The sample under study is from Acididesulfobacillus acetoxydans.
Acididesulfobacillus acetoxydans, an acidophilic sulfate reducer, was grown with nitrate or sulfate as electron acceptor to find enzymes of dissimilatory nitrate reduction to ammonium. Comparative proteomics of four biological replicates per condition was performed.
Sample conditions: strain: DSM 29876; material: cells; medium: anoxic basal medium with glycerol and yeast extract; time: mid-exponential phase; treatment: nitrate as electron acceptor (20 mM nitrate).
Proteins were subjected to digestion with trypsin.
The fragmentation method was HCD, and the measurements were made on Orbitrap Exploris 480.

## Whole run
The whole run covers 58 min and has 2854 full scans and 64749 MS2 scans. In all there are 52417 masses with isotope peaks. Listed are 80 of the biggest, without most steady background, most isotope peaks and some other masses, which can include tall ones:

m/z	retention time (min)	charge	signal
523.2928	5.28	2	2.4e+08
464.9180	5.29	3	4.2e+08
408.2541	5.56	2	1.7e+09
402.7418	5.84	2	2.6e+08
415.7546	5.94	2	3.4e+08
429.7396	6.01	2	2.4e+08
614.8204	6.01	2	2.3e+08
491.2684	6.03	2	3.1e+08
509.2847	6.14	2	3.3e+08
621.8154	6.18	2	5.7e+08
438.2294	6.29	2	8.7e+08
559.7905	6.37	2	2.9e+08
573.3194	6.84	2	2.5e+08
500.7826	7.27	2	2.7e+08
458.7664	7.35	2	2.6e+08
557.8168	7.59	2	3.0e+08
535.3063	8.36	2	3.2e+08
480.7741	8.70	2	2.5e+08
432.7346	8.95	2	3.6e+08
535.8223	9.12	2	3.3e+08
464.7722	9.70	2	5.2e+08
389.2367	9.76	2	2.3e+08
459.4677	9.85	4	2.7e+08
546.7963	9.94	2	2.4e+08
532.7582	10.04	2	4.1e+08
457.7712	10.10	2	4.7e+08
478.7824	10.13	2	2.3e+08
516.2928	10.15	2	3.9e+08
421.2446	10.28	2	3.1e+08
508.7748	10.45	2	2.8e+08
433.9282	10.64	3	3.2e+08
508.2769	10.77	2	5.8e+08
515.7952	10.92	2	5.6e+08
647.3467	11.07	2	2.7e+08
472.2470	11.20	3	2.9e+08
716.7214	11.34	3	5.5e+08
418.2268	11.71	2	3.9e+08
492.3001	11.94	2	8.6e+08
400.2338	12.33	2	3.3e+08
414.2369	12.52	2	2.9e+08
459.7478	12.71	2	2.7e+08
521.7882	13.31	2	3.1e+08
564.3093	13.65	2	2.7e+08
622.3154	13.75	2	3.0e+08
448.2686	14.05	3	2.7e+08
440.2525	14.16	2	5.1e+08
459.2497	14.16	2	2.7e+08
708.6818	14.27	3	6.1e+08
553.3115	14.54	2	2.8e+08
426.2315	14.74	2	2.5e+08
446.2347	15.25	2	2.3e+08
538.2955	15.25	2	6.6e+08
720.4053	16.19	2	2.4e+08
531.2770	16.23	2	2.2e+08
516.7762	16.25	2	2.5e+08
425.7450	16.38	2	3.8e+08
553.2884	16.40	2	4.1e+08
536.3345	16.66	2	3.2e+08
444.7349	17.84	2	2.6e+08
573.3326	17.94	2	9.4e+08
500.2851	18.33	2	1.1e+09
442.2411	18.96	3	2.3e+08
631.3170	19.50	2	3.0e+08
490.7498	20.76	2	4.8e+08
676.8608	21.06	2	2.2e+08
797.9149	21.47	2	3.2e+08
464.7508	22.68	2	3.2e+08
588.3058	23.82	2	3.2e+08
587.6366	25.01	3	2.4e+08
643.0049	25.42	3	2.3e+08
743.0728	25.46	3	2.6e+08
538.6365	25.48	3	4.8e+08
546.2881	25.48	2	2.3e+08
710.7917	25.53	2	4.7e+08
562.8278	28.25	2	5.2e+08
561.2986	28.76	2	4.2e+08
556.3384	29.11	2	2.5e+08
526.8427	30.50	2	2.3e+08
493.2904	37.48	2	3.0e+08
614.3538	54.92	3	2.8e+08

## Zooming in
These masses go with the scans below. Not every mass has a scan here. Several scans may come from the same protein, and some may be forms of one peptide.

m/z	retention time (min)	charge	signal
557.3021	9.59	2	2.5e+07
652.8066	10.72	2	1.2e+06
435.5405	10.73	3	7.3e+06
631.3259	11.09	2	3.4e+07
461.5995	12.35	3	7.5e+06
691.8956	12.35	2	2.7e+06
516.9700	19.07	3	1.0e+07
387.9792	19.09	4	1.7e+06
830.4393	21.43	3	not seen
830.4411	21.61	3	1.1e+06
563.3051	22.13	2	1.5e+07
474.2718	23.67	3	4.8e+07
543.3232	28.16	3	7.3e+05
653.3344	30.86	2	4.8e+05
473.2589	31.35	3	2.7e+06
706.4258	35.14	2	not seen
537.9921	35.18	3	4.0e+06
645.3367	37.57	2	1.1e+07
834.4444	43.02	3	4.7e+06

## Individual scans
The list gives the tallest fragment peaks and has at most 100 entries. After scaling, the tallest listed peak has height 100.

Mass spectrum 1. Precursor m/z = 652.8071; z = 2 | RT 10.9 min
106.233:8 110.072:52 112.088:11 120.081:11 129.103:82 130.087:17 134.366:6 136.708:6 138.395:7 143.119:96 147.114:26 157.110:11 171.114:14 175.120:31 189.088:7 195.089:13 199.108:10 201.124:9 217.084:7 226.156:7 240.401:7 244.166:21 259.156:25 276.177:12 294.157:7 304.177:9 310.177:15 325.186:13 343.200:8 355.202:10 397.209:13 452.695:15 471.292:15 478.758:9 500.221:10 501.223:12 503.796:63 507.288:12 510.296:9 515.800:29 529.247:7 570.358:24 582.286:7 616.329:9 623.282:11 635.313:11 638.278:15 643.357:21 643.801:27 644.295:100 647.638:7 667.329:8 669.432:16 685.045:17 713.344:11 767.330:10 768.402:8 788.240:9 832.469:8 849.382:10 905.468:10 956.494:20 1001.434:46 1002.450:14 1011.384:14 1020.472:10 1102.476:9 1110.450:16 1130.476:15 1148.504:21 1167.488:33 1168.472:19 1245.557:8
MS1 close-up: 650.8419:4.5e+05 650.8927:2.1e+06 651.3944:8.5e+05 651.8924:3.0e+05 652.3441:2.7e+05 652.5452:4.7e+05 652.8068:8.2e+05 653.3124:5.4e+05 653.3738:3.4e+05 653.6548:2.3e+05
Peaks accounted for: [(110.072, "immonium H"), (112.088, "immonium R-NH3"), (120.081, "immonium F"), (157.110, "y1-H2O"), (175.120, "y1"), (276.177, "a2"), (304.177, "b2"), (452.695, "y8++"), (500.221, "b9++"), (501.223, "y9++"), (638.278, "y6"), (643.801, "p-H2O++"), (644.295, "p-NH3++"), (667.329, "b5"), (767.330, "y7"), (1001.434, "y9"), (1130.476, "b10"), (1148.504, "y10")]
Assignment: RFPHEMSGGMR (high)
From: ABC transporter (DEACI_2836, A0A8S0VXQ4)

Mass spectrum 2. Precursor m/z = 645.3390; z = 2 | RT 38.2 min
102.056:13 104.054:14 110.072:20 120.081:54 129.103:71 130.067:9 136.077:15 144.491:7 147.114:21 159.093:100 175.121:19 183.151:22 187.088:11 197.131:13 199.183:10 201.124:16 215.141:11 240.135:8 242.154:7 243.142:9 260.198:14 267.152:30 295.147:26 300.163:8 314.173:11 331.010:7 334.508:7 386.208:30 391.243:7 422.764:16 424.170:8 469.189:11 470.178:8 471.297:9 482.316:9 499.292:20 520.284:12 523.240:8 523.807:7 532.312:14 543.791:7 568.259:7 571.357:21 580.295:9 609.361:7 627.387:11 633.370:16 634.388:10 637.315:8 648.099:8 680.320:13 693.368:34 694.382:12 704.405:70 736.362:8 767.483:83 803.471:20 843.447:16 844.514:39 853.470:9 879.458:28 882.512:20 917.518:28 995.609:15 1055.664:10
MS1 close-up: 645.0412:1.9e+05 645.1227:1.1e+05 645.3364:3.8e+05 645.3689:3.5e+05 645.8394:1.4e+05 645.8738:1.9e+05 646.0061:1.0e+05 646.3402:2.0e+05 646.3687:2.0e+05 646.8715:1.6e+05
Peaks accounted for: [(102.056, "a1"), (104.054, "immonium M"), (129.103, "y1-H2O"), (147.114, "y1"), (159.093, "immonium W"), (260.198, "y2"), (314.173, "internal-ALE"), (391.243, "y3"), (469.189, "b4-H2O"), (520.284, "y4"), (543.791, "y9-NH3++"), (568.259, "b5-H2O"), (633.370, "y5"), (704.405, "y6"), (803.471, "y7"), (917.518, "y8")]
Assignment: EGWNVALEMLK (high)
From: ABC transporter (DEACI_2836, A0A8S0VXQ4)

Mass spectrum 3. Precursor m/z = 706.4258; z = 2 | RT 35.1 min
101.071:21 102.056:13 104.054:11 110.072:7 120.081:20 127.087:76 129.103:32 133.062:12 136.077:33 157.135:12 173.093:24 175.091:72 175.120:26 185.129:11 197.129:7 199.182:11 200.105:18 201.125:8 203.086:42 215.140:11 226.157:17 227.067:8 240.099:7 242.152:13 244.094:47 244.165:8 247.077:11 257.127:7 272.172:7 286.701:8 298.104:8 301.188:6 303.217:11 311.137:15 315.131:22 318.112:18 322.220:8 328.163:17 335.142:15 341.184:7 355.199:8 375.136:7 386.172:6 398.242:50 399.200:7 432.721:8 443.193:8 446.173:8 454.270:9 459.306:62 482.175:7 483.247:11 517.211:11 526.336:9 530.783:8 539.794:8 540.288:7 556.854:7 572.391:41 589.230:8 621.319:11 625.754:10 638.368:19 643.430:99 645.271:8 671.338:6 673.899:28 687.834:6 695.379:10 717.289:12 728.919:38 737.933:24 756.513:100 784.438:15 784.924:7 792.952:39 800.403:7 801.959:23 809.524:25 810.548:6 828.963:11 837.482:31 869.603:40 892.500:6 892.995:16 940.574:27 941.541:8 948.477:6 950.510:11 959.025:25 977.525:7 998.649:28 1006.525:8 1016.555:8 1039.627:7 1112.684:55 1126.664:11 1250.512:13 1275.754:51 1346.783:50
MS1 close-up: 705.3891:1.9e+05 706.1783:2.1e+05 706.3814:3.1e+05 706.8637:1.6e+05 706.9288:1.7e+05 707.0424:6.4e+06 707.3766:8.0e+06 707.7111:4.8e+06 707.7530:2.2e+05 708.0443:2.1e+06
Peaks accounted for: [(104.054, "immonium M"), (129.103, "y1-H2O"), (173.093, "b2"), (301.188, "y3"), (355.199, "b4-H2O"), (398.242, "y4"), (454.270, "b5-H2O"), (526.336, "y5"), (809.524, "y8"), (940.574, "y9"), (1039.627, "y10"), (1126.664, "y11")]
Assignment: TALSVMGLIKPPGK (fairly high)
From: ABC transporter (DEACI_2836, A0A8S0VXQ4)

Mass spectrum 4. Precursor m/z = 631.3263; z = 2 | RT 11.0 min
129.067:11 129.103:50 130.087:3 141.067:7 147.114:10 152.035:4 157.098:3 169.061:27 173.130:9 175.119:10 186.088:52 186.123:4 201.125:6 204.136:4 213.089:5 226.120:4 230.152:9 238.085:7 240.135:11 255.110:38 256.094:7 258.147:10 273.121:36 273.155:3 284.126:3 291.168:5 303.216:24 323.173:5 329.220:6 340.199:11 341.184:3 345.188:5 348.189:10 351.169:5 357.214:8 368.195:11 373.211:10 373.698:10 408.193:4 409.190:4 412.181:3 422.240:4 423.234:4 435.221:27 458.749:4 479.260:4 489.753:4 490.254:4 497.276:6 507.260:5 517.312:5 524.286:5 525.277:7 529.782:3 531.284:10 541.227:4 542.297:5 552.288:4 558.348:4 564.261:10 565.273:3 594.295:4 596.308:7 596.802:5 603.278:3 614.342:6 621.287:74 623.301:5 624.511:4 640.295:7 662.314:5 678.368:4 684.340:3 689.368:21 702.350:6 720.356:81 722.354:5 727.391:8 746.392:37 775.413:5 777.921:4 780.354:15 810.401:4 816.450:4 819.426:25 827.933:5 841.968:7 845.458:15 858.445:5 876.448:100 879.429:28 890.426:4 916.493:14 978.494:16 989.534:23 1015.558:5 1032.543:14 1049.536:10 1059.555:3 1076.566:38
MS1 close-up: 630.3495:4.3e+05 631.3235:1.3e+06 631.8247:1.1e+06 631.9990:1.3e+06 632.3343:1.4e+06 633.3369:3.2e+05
Peaks accounted for: [(129.103, "y1-H2O"), (130.087, "y1-NH3"), (147.114, "y1"), (157.098, "internal-GV"), (169.061, "b2-NH3"), (173.130, "internal-SL-CO"), (186.088, "b2"), (186.123, "y2-H2O"), (201.125, "internal-SL"), (204.136, "y2"), (240.135, "internal-SLG-H2O"), (255.110, "b3-H2O"), (256.094, "b3-NH3"), (258.147, "internal-SLG"), (273.121, "b3"), (273.155, "y3-H2O"), (291.168, "y3"), (348.189, "y4"), (357.214, "internal-SLGV"), (368.195, "b4-H2O"), (435.221, "y5"), (524.286, "b6-H2O"), (529.782, "y12-H2O++"), (542.297, "b6"), (564.261, "y6"), (603.278, "y7-H2O"), (621.287, "y7"), (702.350, "y8-H2O"), (720.356, "y8"), (810.401, "b9-NH3"), (819.426, "y9"), (858.445, "y10-H2O"), (876.448, "y10"), (989.534, "y11"), (1076.566, "y12")]
Assignment: GQSLGVVGESGSGK (high)
From: ABC transporter (DEACI_2836, A0A8S0VXQ4)

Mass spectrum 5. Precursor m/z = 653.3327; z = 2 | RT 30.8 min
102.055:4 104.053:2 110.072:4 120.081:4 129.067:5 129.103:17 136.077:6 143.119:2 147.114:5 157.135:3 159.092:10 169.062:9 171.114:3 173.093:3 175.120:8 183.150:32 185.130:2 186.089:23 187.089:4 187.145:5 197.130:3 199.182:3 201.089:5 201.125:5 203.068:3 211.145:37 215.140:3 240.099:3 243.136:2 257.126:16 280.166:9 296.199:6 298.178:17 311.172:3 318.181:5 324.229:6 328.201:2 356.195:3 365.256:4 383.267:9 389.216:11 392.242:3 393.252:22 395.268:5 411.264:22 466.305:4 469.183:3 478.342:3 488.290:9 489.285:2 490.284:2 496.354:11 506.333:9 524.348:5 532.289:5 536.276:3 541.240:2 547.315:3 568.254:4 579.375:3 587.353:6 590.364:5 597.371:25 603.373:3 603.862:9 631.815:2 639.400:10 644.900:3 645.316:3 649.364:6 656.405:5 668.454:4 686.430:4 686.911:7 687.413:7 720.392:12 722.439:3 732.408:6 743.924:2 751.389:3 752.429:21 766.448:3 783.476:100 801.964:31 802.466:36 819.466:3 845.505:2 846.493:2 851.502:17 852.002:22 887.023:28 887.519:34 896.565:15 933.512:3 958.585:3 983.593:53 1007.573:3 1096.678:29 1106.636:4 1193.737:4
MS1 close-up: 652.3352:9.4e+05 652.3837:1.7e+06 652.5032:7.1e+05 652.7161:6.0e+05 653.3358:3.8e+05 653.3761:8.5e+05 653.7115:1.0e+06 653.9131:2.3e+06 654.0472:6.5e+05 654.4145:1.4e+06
Against scan 2, this peptide measures about 15.99 Da heavier. The peaks in common include that scan's y1. Shifted by that mass: that scan's y4 to 536.276, y5 to 649.364, y6 to 720.392, y7 to 819.466, y8 to 933.512.
Peaks accounted for: [(102.055, "a1"), (104.053, "immonium M"), (129.103, "y1-H2O"), (147.114, "y1"), (159.092, "immonium W"), (169.062, "b2-H2O"), (469.183, "b4-H2O"), (536.276, "y4"), (568.254, "b5-H2O"), (649.364, "y5"), (720.392, "y6"), (819.466, "y7"), (933.512, "y8")]
Assignment: EGWNVALEM[Oxidation]LK (fairly high)
From: ABC transporter (DEACI_2836, A0A8S0VXQ4)
Likely also present: LPLSLPVVVAGNK, 2+, precursor 653.91. Ions: b2 211.145, b3 324.229, y4 389.216, b4 411.264, b5 524.348, y6 587.353, y8 783.476, y9 896.565, y10 983.593, y11 1096.678, y12 1193.737

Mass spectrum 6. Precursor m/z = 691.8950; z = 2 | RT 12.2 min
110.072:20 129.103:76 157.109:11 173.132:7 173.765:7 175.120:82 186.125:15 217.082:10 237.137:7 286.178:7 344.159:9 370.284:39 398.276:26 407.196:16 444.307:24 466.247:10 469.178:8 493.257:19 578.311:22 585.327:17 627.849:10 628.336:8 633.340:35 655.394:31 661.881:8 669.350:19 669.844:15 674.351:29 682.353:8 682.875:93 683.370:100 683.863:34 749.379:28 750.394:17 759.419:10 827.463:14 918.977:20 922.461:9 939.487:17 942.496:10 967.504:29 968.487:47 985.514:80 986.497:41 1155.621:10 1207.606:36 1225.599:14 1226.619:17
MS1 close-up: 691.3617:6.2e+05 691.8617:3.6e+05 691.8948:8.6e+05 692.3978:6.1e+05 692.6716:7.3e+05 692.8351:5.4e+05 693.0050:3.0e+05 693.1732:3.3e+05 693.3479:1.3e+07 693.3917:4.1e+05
Peaks accounted for: [(157.109, "y1-H2O"), (175.120, "y1"), (370.284, "a4"), (398.276, "b4"), (444.307, "y3"), (493.257, "y8++"), (578.311, "y10++"), (627.849, "y11++"), (683.370, "p-NH3++"), (759.419, "y6"), (922.461, "b9-NH3"), (939.487, "b9"), (967.504, "y8-H2O"), (968.487, "y8-NH3"), (985.514, "y8"), (1155.621, "y10")]
Assignment: KVGIPEAEDRIR (high)
From: ABC transporter (DEACI_2836, A0A8S0VXQ4)

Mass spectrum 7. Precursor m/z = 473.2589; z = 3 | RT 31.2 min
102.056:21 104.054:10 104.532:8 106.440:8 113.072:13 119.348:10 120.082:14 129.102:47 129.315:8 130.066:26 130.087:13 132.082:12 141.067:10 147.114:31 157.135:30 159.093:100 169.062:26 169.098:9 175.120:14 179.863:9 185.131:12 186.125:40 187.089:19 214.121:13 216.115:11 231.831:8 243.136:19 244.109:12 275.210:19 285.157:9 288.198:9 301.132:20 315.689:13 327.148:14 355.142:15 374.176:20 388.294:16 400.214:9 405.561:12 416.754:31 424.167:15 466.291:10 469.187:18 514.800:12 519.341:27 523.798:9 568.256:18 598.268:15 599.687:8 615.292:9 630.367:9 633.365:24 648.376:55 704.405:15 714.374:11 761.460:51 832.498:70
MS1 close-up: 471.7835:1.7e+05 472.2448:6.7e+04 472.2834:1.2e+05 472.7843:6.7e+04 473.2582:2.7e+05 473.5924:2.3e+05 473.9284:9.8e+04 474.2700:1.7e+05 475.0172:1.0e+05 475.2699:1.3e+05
Relative to scan 2, the neutral mass is about 128.09 Da heavier. Recurring here: that scan's y1. Shifted by that mass: that scan's y2 to 388.294 (y3 here), y3 to 519.341 (y4 here), y4 to 648.376 (y5 here), y5 to 761.460 (y6 here), y6 to 832.498 (y7 here).
Peaks accounted for: [(102.056, "a1"), (104.054, "immonium M"), (129.102, "y1-H2O"), (130.087, "y1-NH3"), (147.114, "y1"), (157.135, "internal-AL-CO"), (159.093, "immonium W"), (169.062, "b2-H2O"), (185.131, "internal-AL"), (186.125, "internal-NV-CO"), (214.121, "internal-NV"), (216.115, "internal-GW-CO"), (243.136, "internal-LE"), (244.109, "internal-GW"), (275.210, "y2"), (285.157, "internal-NVA"), (301.132, "internal-WN"), (315.689, "y5-H2O++"), (355.142, "b3-H2O"), (374.176, "internal-LEM"), (388.294, "y3"), (416.754, "y7++"), (466.291, "y8++"), (469.187, "b4-H2O"), (514.800, "y9-NH3++"), (519.341, "y4"), (568.256, "b5-H2O"), (630.367, "y5-H2O"), (648.376, "y5"), (761.460, "y6"), (832.498, "y7")]
Assignment: EGWNVALEMLKK (high)
From: ABC transporter (DEACI_2836, A0A8S0VXQ4)

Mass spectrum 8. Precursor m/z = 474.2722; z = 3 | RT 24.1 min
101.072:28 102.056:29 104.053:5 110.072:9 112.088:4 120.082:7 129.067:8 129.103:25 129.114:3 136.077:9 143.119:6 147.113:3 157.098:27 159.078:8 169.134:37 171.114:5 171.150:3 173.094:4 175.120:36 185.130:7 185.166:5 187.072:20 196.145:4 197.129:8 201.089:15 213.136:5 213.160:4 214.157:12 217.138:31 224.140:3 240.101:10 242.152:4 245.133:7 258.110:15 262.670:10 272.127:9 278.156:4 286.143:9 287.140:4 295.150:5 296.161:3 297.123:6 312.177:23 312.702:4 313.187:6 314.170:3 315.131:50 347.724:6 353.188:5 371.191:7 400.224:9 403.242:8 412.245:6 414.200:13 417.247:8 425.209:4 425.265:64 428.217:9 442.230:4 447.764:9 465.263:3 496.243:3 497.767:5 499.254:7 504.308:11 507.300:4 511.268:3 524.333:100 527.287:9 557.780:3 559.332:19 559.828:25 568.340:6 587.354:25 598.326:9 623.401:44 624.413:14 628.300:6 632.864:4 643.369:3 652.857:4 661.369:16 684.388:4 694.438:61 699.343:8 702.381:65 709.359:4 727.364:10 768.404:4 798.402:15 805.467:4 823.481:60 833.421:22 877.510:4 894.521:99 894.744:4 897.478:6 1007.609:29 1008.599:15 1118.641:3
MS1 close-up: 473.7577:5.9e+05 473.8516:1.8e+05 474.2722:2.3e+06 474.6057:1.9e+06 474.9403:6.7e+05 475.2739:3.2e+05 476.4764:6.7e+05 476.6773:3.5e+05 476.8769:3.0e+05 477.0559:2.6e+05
Peaks accounted for: [(101.072, "immonium Q"), (102.056, "immonium E"), (110.072, "immonium H"), (112.088, "immonium R-NH3"), (129.103, "a2"), (129.114, "immonium R"), (143.119, "internal-AV-CO"), (157.098, "b2"), (159.078, "internal-GE-CO"), (171.114, "internal-AV"), (173.094, "internal-AE-CO"), (175.120, "y1"), (185.130, "internal-IA"), (185.166, "internal-VL-CO"), (187.072, "internal-GE"), (201.089, "internal-AE"), (213.136, "y3++"), (213.160, "internal-VL"), (214.157, "internal-QI-CO"), (240.101, "internal-EQ-H2O"), (242.152, "internal-QI"), (258.110, "internal-EQ"), (262.670, "y4++"), (272.127, "internal-AEA"), (286.143, "b3"), (295.150, "y2-NH3"), (297.123, "internal-GEQ-H2O"), (312.177, "y2"), (313.187, "internal-QIA"), (315.131, "internal-GEQ"), (347.724, "y6++"), (403.242, "y7-H2O++"), (412.245, "y7++"), (414.200, "b4"), (425.265, "y3"), (428.217, "internal-GEQI"), (442.230, "internal-EQIA"), (447.764, "y8++"), (504.308, "y9++"), (507.300, "y4-NH3"), (524.333, "y4"), (527.287, "b5"), (559.332, "y10-H2O++"), (559.828, "y10-NH3++"), (568.340, "y10++"), (598.326, "b6"), (623.401, "y5"), (632.864, "y11++"), (652.857, "y12-NH3++"), (661.369, "y12++"), (694.438, "y6"), (709.359, "b7-H2O"), (727.364, "b7"), (798.402, "b8"), (805.467, "y7-H2O"), (823.481, "y7"), (894.521, "y8"), (897.478, "b9"), (1007.609, "y9"), (1118.641, "y10-NH3")]
Assignment: VGEQIAEAVVLHR (high)
From: ABC transporter (DEACI_2836, A0A8S0VXQ4)

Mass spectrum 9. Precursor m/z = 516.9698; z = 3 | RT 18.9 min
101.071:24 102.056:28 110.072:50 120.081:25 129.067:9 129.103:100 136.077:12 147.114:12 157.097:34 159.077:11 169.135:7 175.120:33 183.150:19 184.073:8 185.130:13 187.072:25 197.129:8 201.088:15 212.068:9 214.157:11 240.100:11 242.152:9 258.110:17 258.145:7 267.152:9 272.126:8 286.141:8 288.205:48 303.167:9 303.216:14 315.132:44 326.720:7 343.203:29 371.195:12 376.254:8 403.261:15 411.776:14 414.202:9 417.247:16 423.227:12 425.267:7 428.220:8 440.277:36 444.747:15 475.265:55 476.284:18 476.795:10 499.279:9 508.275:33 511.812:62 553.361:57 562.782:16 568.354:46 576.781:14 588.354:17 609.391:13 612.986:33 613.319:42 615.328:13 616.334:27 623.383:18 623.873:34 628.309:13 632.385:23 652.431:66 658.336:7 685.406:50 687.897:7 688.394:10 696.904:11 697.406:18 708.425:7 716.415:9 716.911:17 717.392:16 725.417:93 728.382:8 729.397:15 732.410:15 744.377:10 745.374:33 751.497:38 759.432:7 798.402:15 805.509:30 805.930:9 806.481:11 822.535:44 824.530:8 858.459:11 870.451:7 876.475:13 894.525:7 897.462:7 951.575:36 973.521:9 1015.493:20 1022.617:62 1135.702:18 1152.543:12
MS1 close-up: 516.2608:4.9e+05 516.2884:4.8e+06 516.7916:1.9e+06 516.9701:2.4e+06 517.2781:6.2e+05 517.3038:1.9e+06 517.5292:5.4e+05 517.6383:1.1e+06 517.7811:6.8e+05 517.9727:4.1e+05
Relative to scan 8, this peptide measures about 128.09 Da heavier. The peaks in common include that scan's b2, b3, b4 and b8. Moved by the same mass, divided by the ion's charge: scan 8's y1 to 303.216 (y2 here), y2 to 440.277 (y3 here), y3 to 553.361 (y4 here), y4 to 652.431 (y5 here), y4++ to 326.720 (y5++ here).
Peaks accounted for: [(101.071, "immonium Q"), (102.056, "immonium E"), (110.072, "immonium H"), (129.103, "a2"), (147.114, "y1"), (157.097, "b2"), (159.077, "internal-GE-CO"), (185.130, "internal-IA"), (187.072, "internal-GE"), (201.088, "internal-AE"), (214.157, "internal-QI-CO"), (240.100, "internal-EQ-H2O"), (242.152, "internal-QI"), (258.110, "internal-EQ"), (258.145, "a3"), (272.126, "internal-AEA"), (286.141, "b3"), (303.216, "y2"), (315.132, "internal-GEQ"), (326.720, "y5++"), (371.195, "internal-EQI"), (376.254, "y6++"), (403.261, "y7-NH3++"), (411.776, "y7++"), (414.202, "b4"), (428.220, "internal-GEQI"), (440.277, "y3"), (511.812, "y9++"), (553.361, "y4"), (568.354, "y10++"), (615.328, "b12-NH3++"), (623.383, "y11-H2O++"), (623.873, "y11-NH3++"), (632.385, "y11++"), (652.431, "y5"), (687.897, "y12-H2O++"), (688.394, "y12-NH3++"), (696.904, "y12++"), (697.406, "y12++ M+1"), (716.415, "y13-H2O++"), (716.911, "y13-NH3++"), (725.417, "y13++"), (751.497, "y6"), (798.402, "b8"), (805.509, "y7-NH3"), (822.535, "y7"), (951.575, "y8"), (1022.617, "y9"), (1135.702, "y10")]
Assignment: VGEQIAEAVVLHRK (high)
From: ABC transporter (DEACI_2836, A0A8S0VXQ4)

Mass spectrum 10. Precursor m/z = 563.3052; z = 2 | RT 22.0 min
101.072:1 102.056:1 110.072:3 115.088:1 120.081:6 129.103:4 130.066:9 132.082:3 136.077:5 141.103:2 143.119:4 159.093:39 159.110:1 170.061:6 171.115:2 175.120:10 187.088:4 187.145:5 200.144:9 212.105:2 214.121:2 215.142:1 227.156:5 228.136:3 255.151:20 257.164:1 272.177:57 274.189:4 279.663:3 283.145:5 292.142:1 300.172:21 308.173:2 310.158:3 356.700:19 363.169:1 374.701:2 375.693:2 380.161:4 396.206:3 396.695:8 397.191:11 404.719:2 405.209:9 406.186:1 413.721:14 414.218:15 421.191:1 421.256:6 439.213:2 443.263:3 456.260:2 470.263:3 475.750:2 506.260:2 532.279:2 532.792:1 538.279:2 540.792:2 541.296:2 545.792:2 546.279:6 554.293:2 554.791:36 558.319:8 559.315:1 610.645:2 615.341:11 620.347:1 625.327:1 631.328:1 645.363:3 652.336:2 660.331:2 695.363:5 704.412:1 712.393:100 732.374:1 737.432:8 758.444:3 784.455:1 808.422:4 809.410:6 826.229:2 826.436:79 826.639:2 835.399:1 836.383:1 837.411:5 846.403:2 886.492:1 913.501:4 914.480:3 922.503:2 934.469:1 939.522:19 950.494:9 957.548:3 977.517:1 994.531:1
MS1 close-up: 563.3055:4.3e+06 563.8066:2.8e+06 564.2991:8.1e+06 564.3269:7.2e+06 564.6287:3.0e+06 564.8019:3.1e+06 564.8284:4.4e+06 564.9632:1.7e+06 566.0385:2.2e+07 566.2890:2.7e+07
Peaks accounted for: [(110.072, "immonium H"), (120.081, "immonium F"), (159.093, "immonium W"), (175.120, "y1"), (212.105, "internal-NP"), (228.136, "internal-LN"), (257.164, "y2-NH3"), (272.177, "a2"), (274.189, "y2"), (279.663, "y4++"), (292.142, "internal-PGH"), (300.172, "b2"), (308.173, "y5++"), (356.700, "y6++"), (396.206, "b3-H2O"), (397.191, "b3-NH3"), (405.209, "y7-NH3++"), (406.186, "internal-NPGH"), (413.721, "y7++"), (414.218, "b3"), (421.256, "y3"), (439.213, "internal-PGHF"), (470.263, "y8++"), (538.279, "internal-PGHFV"), (541.296, "y4-NH3"), (554.293, "p-H2O++"), (554.791, "p-NH3++"), (558.319, "y4"), (615.341, "y5"), (695.363, "y6-NH3"), (712.393, "y6"), (809.410, "y7-NH3"), (826.436, "y7"), (835.399, "b7-NH3"), (922.503, "y8-NH3"), (934.469, "b8-NH3"), (939.522, "y8")]
Assignment: WLNPGHFVR (high)
From: ABC transporter (DEACI_2836, A0A8S0VXQ4)

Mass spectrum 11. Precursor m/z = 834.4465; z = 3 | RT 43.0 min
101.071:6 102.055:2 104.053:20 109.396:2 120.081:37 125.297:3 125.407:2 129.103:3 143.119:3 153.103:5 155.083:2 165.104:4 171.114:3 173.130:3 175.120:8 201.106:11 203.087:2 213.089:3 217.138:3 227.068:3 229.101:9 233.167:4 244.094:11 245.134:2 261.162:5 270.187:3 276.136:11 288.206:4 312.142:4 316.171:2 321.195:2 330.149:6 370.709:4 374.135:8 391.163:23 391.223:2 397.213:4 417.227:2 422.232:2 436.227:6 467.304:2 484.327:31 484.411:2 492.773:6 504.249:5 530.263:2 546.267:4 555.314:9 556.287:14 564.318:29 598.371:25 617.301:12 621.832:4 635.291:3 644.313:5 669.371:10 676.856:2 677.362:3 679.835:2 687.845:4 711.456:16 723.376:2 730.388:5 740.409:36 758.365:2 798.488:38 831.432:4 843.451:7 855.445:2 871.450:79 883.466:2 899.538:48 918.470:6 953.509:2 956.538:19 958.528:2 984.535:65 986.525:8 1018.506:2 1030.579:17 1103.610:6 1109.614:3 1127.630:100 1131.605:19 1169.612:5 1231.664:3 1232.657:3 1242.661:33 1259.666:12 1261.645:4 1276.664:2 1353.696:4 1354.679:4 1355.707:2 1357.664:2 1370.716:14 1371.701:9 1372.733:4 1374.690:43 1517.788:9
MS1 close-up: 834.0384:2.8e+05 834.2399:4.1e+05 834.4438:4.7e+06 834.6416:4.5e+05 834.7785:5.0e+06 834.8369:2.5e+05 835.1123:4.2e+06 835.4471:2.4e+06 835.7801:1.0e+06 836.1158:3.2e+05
Peaks accounted for: [(101.071, "immonium Q"), (104.053, "immonium M"), (120.081, "immonium F"), (175.120, "y1"), (201.106, "internal-PM-CO"), (203.087, "internal-AM"), (213.089, "internal-DP"), (217.138, "internal-MI-CO"), (229.101, "internal-PM"), (233.167, "internal-IF-CO"), (244.094, "internal-QD"), (245.134, "internal-MI"), (261.162, "internal-IF"), (276.136, "internal-FQ"), (288.206, "y2"), (312.142, "internal-PMT-H2O"), (316.171, "internal-IAM"), (330.149, "internal-PMT"), (370.709, "b7++"), (391.163, "internal-FQD"), (436.227, "b8++"), (467.304, "y4-NH3"), (484.327, "y4"), (492.773, "b9++"), (504.249, "internal-IFQD"), (555.314, "y10-H2O++"), (556.287, "b5"), (564.318, "y10++"), (598.371, "y5"), (621.832, "y11++"), (644.313, "internal-PMTSLN"), (669.371, "b6"), (676.856, "y12-H2O++"), (677.362, "y12-H2O++ M+1"), (687.845, "b12++"), (711.456, "y6"), (723.376, "b7-NH3"), (740.409, "b7"), (798.488, "y7"), (843.451, "a8"), (871.450, "b8"), (899.538, "y8"), (956.538, "a9"), (984.535, "b9"), (1030.579, "y9"), (1103.610, "a10"), (1109.614, "y10-H2O"), (1127.630, "y10"), (1131.605, "b10"), (1231.664, "a11"), (1232.657, "a11 M+1"), (1242.661, "y11"), (1259.666, "b11"), (1353.696, "y12-NH3"), (1357.664, "b12-NH3"), (1370.716, "y12"), (1374.690, "b12"), (1517.788, "y13")]
Assignment: IRGNDIAMIFQDPMTSLNPVLR (high)
From: ABC transporter (DEACI_2836, A0A8S0VXQ4)

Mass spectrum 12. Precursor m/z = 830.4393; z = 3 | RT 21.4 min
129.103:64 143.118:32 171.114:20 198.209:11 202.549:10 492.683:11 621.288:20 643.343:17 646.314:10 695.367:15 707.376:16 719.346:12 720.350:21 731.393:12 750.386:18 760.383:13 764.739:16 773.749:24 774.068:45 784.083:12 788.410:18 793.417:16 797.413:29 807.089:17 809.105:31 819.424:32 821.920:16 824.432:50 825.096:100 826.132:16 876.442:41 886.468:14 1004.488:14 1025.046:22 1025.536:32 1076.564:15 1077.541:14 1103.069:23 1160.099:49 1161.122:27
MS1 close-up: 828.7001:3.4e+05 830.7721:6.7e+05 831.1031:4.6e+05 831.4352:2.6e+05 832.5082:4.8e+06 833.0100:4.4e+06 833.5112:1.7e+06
Compared with scan 4, this peptide measures about 1227.66 Da heavier. Recurring here: that scan's y7, y8, y9, y10 and y12.
Peaks accounted for: [(129.103, "y1-H2O"), (143.118, "a2"), (171.114, "b2"), (621.288, "y7"), (643.343, "b12++"), (695.367, "y15++"), (707.376, "b13++"), (720.350, "y8"), (819.424, "y9"), (824.432, "p-H2O+++"), (876.442, "y10"), (1025.046, "y20++"), (1076.564, "y12"), (1103.069, "y22++"), (1160.099, "y23++")]
Assignment: AVNGVNFRLEKGQSLGVVGESGSGK (fairly high)
From: ABC transporter (DEACI_2836, A0A8S0VXQ4)

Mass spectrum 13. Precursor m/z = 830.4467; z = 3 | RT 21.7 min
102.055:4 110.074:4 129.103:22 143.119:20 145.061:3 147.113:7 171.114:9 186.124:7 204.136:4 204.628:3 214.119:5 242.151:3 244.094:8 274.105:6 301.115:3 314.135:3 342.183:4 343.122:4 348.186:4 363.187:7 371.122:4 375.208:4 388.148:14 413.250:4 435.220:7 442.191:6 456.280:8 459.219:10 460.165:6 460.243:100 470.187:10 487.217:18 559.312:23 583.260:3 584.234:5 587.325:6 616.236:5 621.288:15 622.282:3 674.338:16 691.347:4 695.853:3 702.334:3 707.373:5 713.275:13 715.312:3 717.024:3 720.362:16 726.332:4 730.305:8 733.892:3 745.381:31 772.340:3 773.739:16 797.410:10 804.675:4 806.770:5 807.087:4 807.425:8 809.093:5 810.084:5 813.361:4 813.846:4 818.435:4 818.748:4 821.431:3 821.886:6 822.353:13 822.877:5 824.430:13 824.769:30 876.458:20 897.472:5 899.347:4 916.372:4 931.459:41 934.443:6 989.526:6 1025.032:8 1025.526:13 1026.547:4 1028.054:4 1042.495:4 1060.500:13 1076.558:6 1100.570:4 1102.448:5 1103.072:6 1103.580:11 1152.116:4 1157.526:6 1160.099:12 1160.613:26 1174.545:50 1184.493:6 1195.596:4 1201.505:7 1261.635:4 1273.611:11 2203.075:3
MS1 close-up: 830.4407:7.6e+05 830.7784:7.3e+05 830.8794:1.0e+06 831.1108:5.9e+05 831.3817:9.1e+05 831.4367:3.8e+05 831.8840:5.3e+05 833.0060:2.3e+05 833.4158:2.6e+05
The same precursor as scan 12 and at about the same time. Recurring here: that scan's b13++, y7, y8, y10, y12, y20++, y22++ and y23++.
Peaks accounted for: [(102.055, "immonium E"), (129.103, "y1-H2O"), (143.119, "a2"), (147.113, "y1"), (171.114, "b2"), (186.124, "y2-H2O"), (204.136, "y2"), (342.183, "b4"), (348.186, "y4"), (435.220, "y5"), (621.288, "y7"), (702.334, "y8-H2O"), (707.373, "b13++"), (720.362, "y8"), (773.739, "y23+++"), (807.425, "y17-H2O++"), (824.430, "p-H2O+++"), (824.769, "p-NH3+++"), (876.458, "y10"), (989.526, "y11"), (1025.032, "y20++"), (1025.526, "y20++ M+1"), (1028.054, "b20++"), (1076.558, "y12"), (1100.570, "b10"), (1103.072, "y22++"), (1103.580, "y22++ M+1"), (1160.099, "y23++"), (1261.635, "y14")]
Assignment: AVNGVNFRLEKGQSLGVVGESGSGK (high)
From: ABC transporter (DEACI_2836, A0A8S0VXQ4)
Likely also present: SGENVNEWADVPSEK, 2+, precursor 830.88. Ions: b2 145.061, b3 274.105, y3 363.187, b4 388.148, y4 460.243, b5 487.217, y5 559.312, y6 674.338, b7 730.305, y9 1060.500, b10 1102.448, y10 1174.545, b11 1201.505, y11 1273.611

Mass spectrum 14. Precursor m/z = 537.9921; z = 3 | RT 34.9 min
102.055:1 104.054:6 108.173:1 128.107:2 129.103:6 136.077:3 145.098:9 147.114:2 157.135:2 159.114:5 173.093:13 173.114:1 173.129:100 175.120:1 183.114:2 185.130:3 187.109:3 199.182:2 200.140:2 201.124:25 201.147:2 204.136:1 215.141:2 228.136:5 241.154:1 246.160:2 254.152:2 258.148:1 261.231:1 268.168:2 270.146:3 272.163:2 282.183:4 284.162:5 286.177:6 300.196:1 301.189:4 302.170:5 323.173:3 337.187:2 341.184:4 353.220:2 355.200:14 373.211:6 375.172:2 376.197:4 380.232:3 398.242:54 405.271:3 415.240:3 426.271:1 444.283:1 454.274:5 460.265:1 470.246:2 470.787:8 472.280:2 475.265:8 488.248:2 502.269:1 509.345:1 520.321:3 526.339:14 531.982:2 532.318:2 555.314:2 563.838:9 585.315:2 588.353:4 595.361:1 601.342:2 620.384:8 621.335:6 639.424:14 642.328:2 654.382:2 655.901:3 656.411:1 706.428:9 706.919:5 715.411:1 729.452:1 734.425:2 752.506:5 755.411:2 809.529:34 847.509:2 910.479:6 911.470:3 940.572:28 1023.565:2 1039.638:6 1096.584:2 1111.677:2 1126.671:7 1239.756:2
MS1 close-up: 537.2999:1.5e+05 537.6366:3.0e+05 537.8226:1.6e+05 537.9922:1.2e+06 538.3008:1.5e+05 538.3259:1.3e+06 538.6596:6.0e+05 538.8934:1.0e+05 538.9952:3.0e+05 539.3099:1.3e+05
Relative to scan 3, this peptide measures about 200.12 Da heavier. The peaks in common include that scan's y3, y4, y5, y8, y9, y10 and y11. Moved by the same mass: scan 3's b2 to 373.211 (b4 here).
Peaks accounted for: [(104.054, "immonium M"), (129.103, "y1-H2O"), (145.098, "internal-TA-CO"), (147.114, "y1"), (157.135, "internal-AL-CO"), (173.093, "internal-TA"), (173.129, "a2"), (183.114, "b2-H2O"), (185.130, "internal-AL"), (187.109, "y2-NH3"), (201.124, "b2"), (204.136, "y2"), (215.141, "internal-IT"), (254.152, "internal-ALS-H2O"), (268.168, "internal-ITA-H2O"), (272.163, "internal-ALS"), (282.183, "internal-LSV-H2O"), (284.162, "b3-H2O"), (286.177, "internal-ITA"), (300.196, "internal-LSV"), (301.189, "y3"), (302.170, "b3"), (355.200, "b4-H2O"), (373.211, "b4"), (375.172, "internal-SVMG"), (380.232, "y4-H2O"), (398.242, "y4"), (405.271, "y8++"), (415.240, "internal-MGLI"), (470.787, "y9++"), (520.321, "y10++"), (526.339, "y5"), (531.982, "p-H2O+++"), (532.318, "p-NH3+++"), (555.314, "b6-H2O"), (563.838, "y11++"), (620.384, "y12++"), (639.424, "y6"), (654.382, "b7-H2O"), (655.901, "y13++"), (706.428, "y14++"), (752.506, "y7"), (809.529, "y8"), (940.572, "y9"), (1039.638, "y10"), (1126.671, "y11"), (1239.756, "y12")]
Assignment: SITALSVMGLIKPPGK (high)
From: ABC transporter (DEACI_2836, A0A8S0VXQ4)

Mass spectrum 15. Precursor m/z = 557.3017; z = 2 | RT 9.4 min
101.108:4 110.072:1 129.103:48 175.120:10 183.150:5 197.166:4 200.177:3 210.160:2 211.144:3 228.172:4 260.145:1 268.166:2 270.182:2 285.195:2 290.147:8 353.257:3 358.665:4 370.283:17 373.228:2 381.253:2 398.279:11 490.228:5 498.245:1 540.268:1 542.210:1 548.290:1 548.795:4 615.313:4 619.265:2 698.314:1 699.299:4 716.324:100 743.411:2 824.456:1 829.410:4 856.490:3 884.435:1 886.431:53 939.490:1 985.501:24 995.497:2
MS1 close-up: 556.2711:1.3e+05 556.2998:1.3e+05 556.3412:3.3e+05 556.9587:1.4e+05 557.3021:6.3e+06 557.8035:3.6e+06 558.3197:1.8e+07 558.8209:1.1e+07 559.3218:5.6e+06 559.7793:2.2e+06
Relative to scan 6, the neutral mass is about 269.19 Da lighter. Shared peaks include that scan's b4, b9 and y1. Moved by the same mass, divided by the ion's charge: scan 6's y6 to 490.228 (y4 here), y8 to 716.324 (y6 here), y8++ to 358.665 (y6++ here), y10 to 886.431 (y8 here).
Peaks accounted for: [(101.108, "a1"), (175.120, "y1"), (200.177, "a2"), (210.160, "b2-H2O"), (211.144, "b2-NH3"), (228.172, "b2"), (268.166, "b3-NH3"), (270.182, "internal-VGI"), (285.195, "b3"), (290.147, "y2"), (358.665, "y6++"), (370.283, "a4"), (381.253, "b4-NH3"), (398.279, "b4"), (490.228, "y4"), (542.210, "internal-PEAED"), (698.314, "y6-H2O"), (699.299, "y6-NH3"), (716.324, "y6"), (824.456, "b8"), (829.410, "y7"), (886.431, "y8"), (939.490, "b9"), (985.501, "y9")]
Assignment: KVGIPEAEDR (high)
From: ABC transporter (DEACI_2836, A0A8S0VXQ4)

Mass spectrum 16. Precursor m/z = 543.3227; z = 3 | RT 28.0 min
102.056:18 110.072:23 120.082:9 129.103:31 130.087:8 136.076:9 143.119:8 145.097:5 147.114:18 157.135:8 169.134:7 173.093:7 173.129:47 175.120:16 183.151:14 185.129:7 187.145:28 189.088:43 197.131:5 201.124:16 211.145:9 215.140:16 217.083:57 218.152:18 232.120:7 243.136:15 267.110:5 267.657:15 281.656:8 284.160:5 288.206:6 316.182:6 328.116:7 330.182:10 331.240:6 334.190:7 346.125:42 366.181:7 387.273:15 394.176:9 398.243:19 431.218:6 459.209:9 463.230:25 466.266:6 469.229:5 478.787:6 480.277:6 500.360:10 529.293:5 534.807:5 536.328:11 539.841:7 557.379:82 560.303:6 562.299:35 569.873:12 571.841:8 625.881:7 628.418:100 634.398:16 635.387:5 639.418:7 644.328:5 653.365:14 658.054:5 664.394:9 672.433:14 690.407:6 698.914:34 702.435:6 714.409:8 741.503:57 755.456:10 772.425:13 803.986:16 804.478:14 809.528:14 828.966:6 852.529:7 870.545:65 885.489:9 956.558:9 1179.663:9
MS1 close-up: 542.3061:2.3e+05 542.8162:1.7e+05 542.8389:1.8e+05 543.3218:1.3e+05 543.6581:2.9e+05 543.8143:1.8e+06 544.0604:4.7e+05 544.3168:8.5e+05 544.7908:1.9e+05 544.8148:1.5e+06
Compared with scan 14, this peptide measures about 15.99 Da heavier. Shared peaks include that scan's b2, y1, y4, y6 and y8. Moved by the same mass, divided by the ion's charge: scan 14's y9 to 956.558, y9++ to 478.787, y11++ to 571.841, y14++ to 714.409.
Peaks accounted for: [(129.103, "y1-H2O"), (130.087, "y1-NH3"), (147.114, "y1"), (173.129, "a2"), (201.124, "b2"), (284.160, "b3-H2O"), (398.243, "y4"), (478.787, "y9++"), (539.841, "y11-CH4SO++"), (571.841, "y11++"), (639.418, "y6"), (664.394, "b13++"), (714.409, "y14++"), (809.528, "y8"), (956.558, "y9")]
Assignment: SITALSVM[Oxidation]GLIKPPGK (fairly high)
From: ABC transporter (DEACI_2836, A0A8S0VXQ4)

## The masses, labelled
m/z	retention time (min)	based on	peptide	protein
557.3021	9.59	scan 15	KVGIPEAEDR	ABC transporter (A0A8S0VXQ4)
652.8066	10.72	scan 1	RFPHEMSGGMR	ABC transporter (A0A8S0VXQ4)
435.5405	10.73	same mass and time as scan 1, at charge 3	RFPHEMSGGMR	ABC transporter (A0A8S0VXQ4)
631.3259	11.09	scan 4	GQSLGVVGESGSGK	ABC transporter (A0A8S0VXQ4)
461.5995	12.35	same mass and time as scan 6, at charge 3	KVGIPEAEDRIR	ABC transporter (A0A8S0VXQ4)
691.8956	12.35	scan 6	KVGIPEAEDRIR	ABC transporter (A0A8S0VXQ4)
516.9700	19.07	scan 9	VGEQIAEAVVLHRK	ABC transporter (A0A8S0VXQ4)
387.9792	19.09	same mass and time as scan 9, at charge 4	VGEQIAEAVVLHRK	ABC transporter (A0A8S0VXQ4)
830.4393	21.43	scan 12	AVNGVNFRLEKGQSLGVVGESGSGK	ABC transporter (A0A8S0VXQ4)
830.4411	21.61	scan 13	AVNGVNFRLEKGQSLGVVGESGSGK	ABC transporter (A0A8S0VXQ4)
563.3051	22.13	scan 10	WLNPGHFVR	ABC transporter (A0A8S0VXQ4)
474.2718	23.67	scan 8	VGEQIAEAVVLHR	ABC transporter (A0A8S0VXQ4)
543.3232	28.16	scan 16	SITALSVM[Oxidation]GLIKPPGK	ABC transporter (A0A8S0VXQ4)
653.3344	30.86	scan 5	EGWNVALEM[Oxidation]LK	ABC transporter (A0A8S0VXQ4)
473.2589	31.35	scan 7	EGWNVALEMLKK	ABC transporter (A0A8S0VXQ4)
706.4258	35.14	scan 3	TALSVMGLIKPPGK	ABC transporter (A0A8S0VXQ4)
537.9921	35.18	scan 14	SITALSVMGLIKPPGK	ABC transporter (A0A8S0VXQ4)
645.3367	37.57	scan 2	EGWNVALEMLK	ABC transporter (A0A8S0VXQ4)
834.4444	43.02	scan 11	IRGNDIAMIFQDPMTSLNPVLR	ABC transporter (A0A8S0VXQ4)

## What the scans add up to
- Scans 1, 2, 3, 4, 5, 6, 7, 8, 9, 10, 11, 12, 13, 14, 15 and 16: 13 peptides of ABC transporter (DEACI_2836, A0A8S0VXQ4). These scans cover residues 24-64, 88-123, 128-161 and 309-317 of its 323 residues.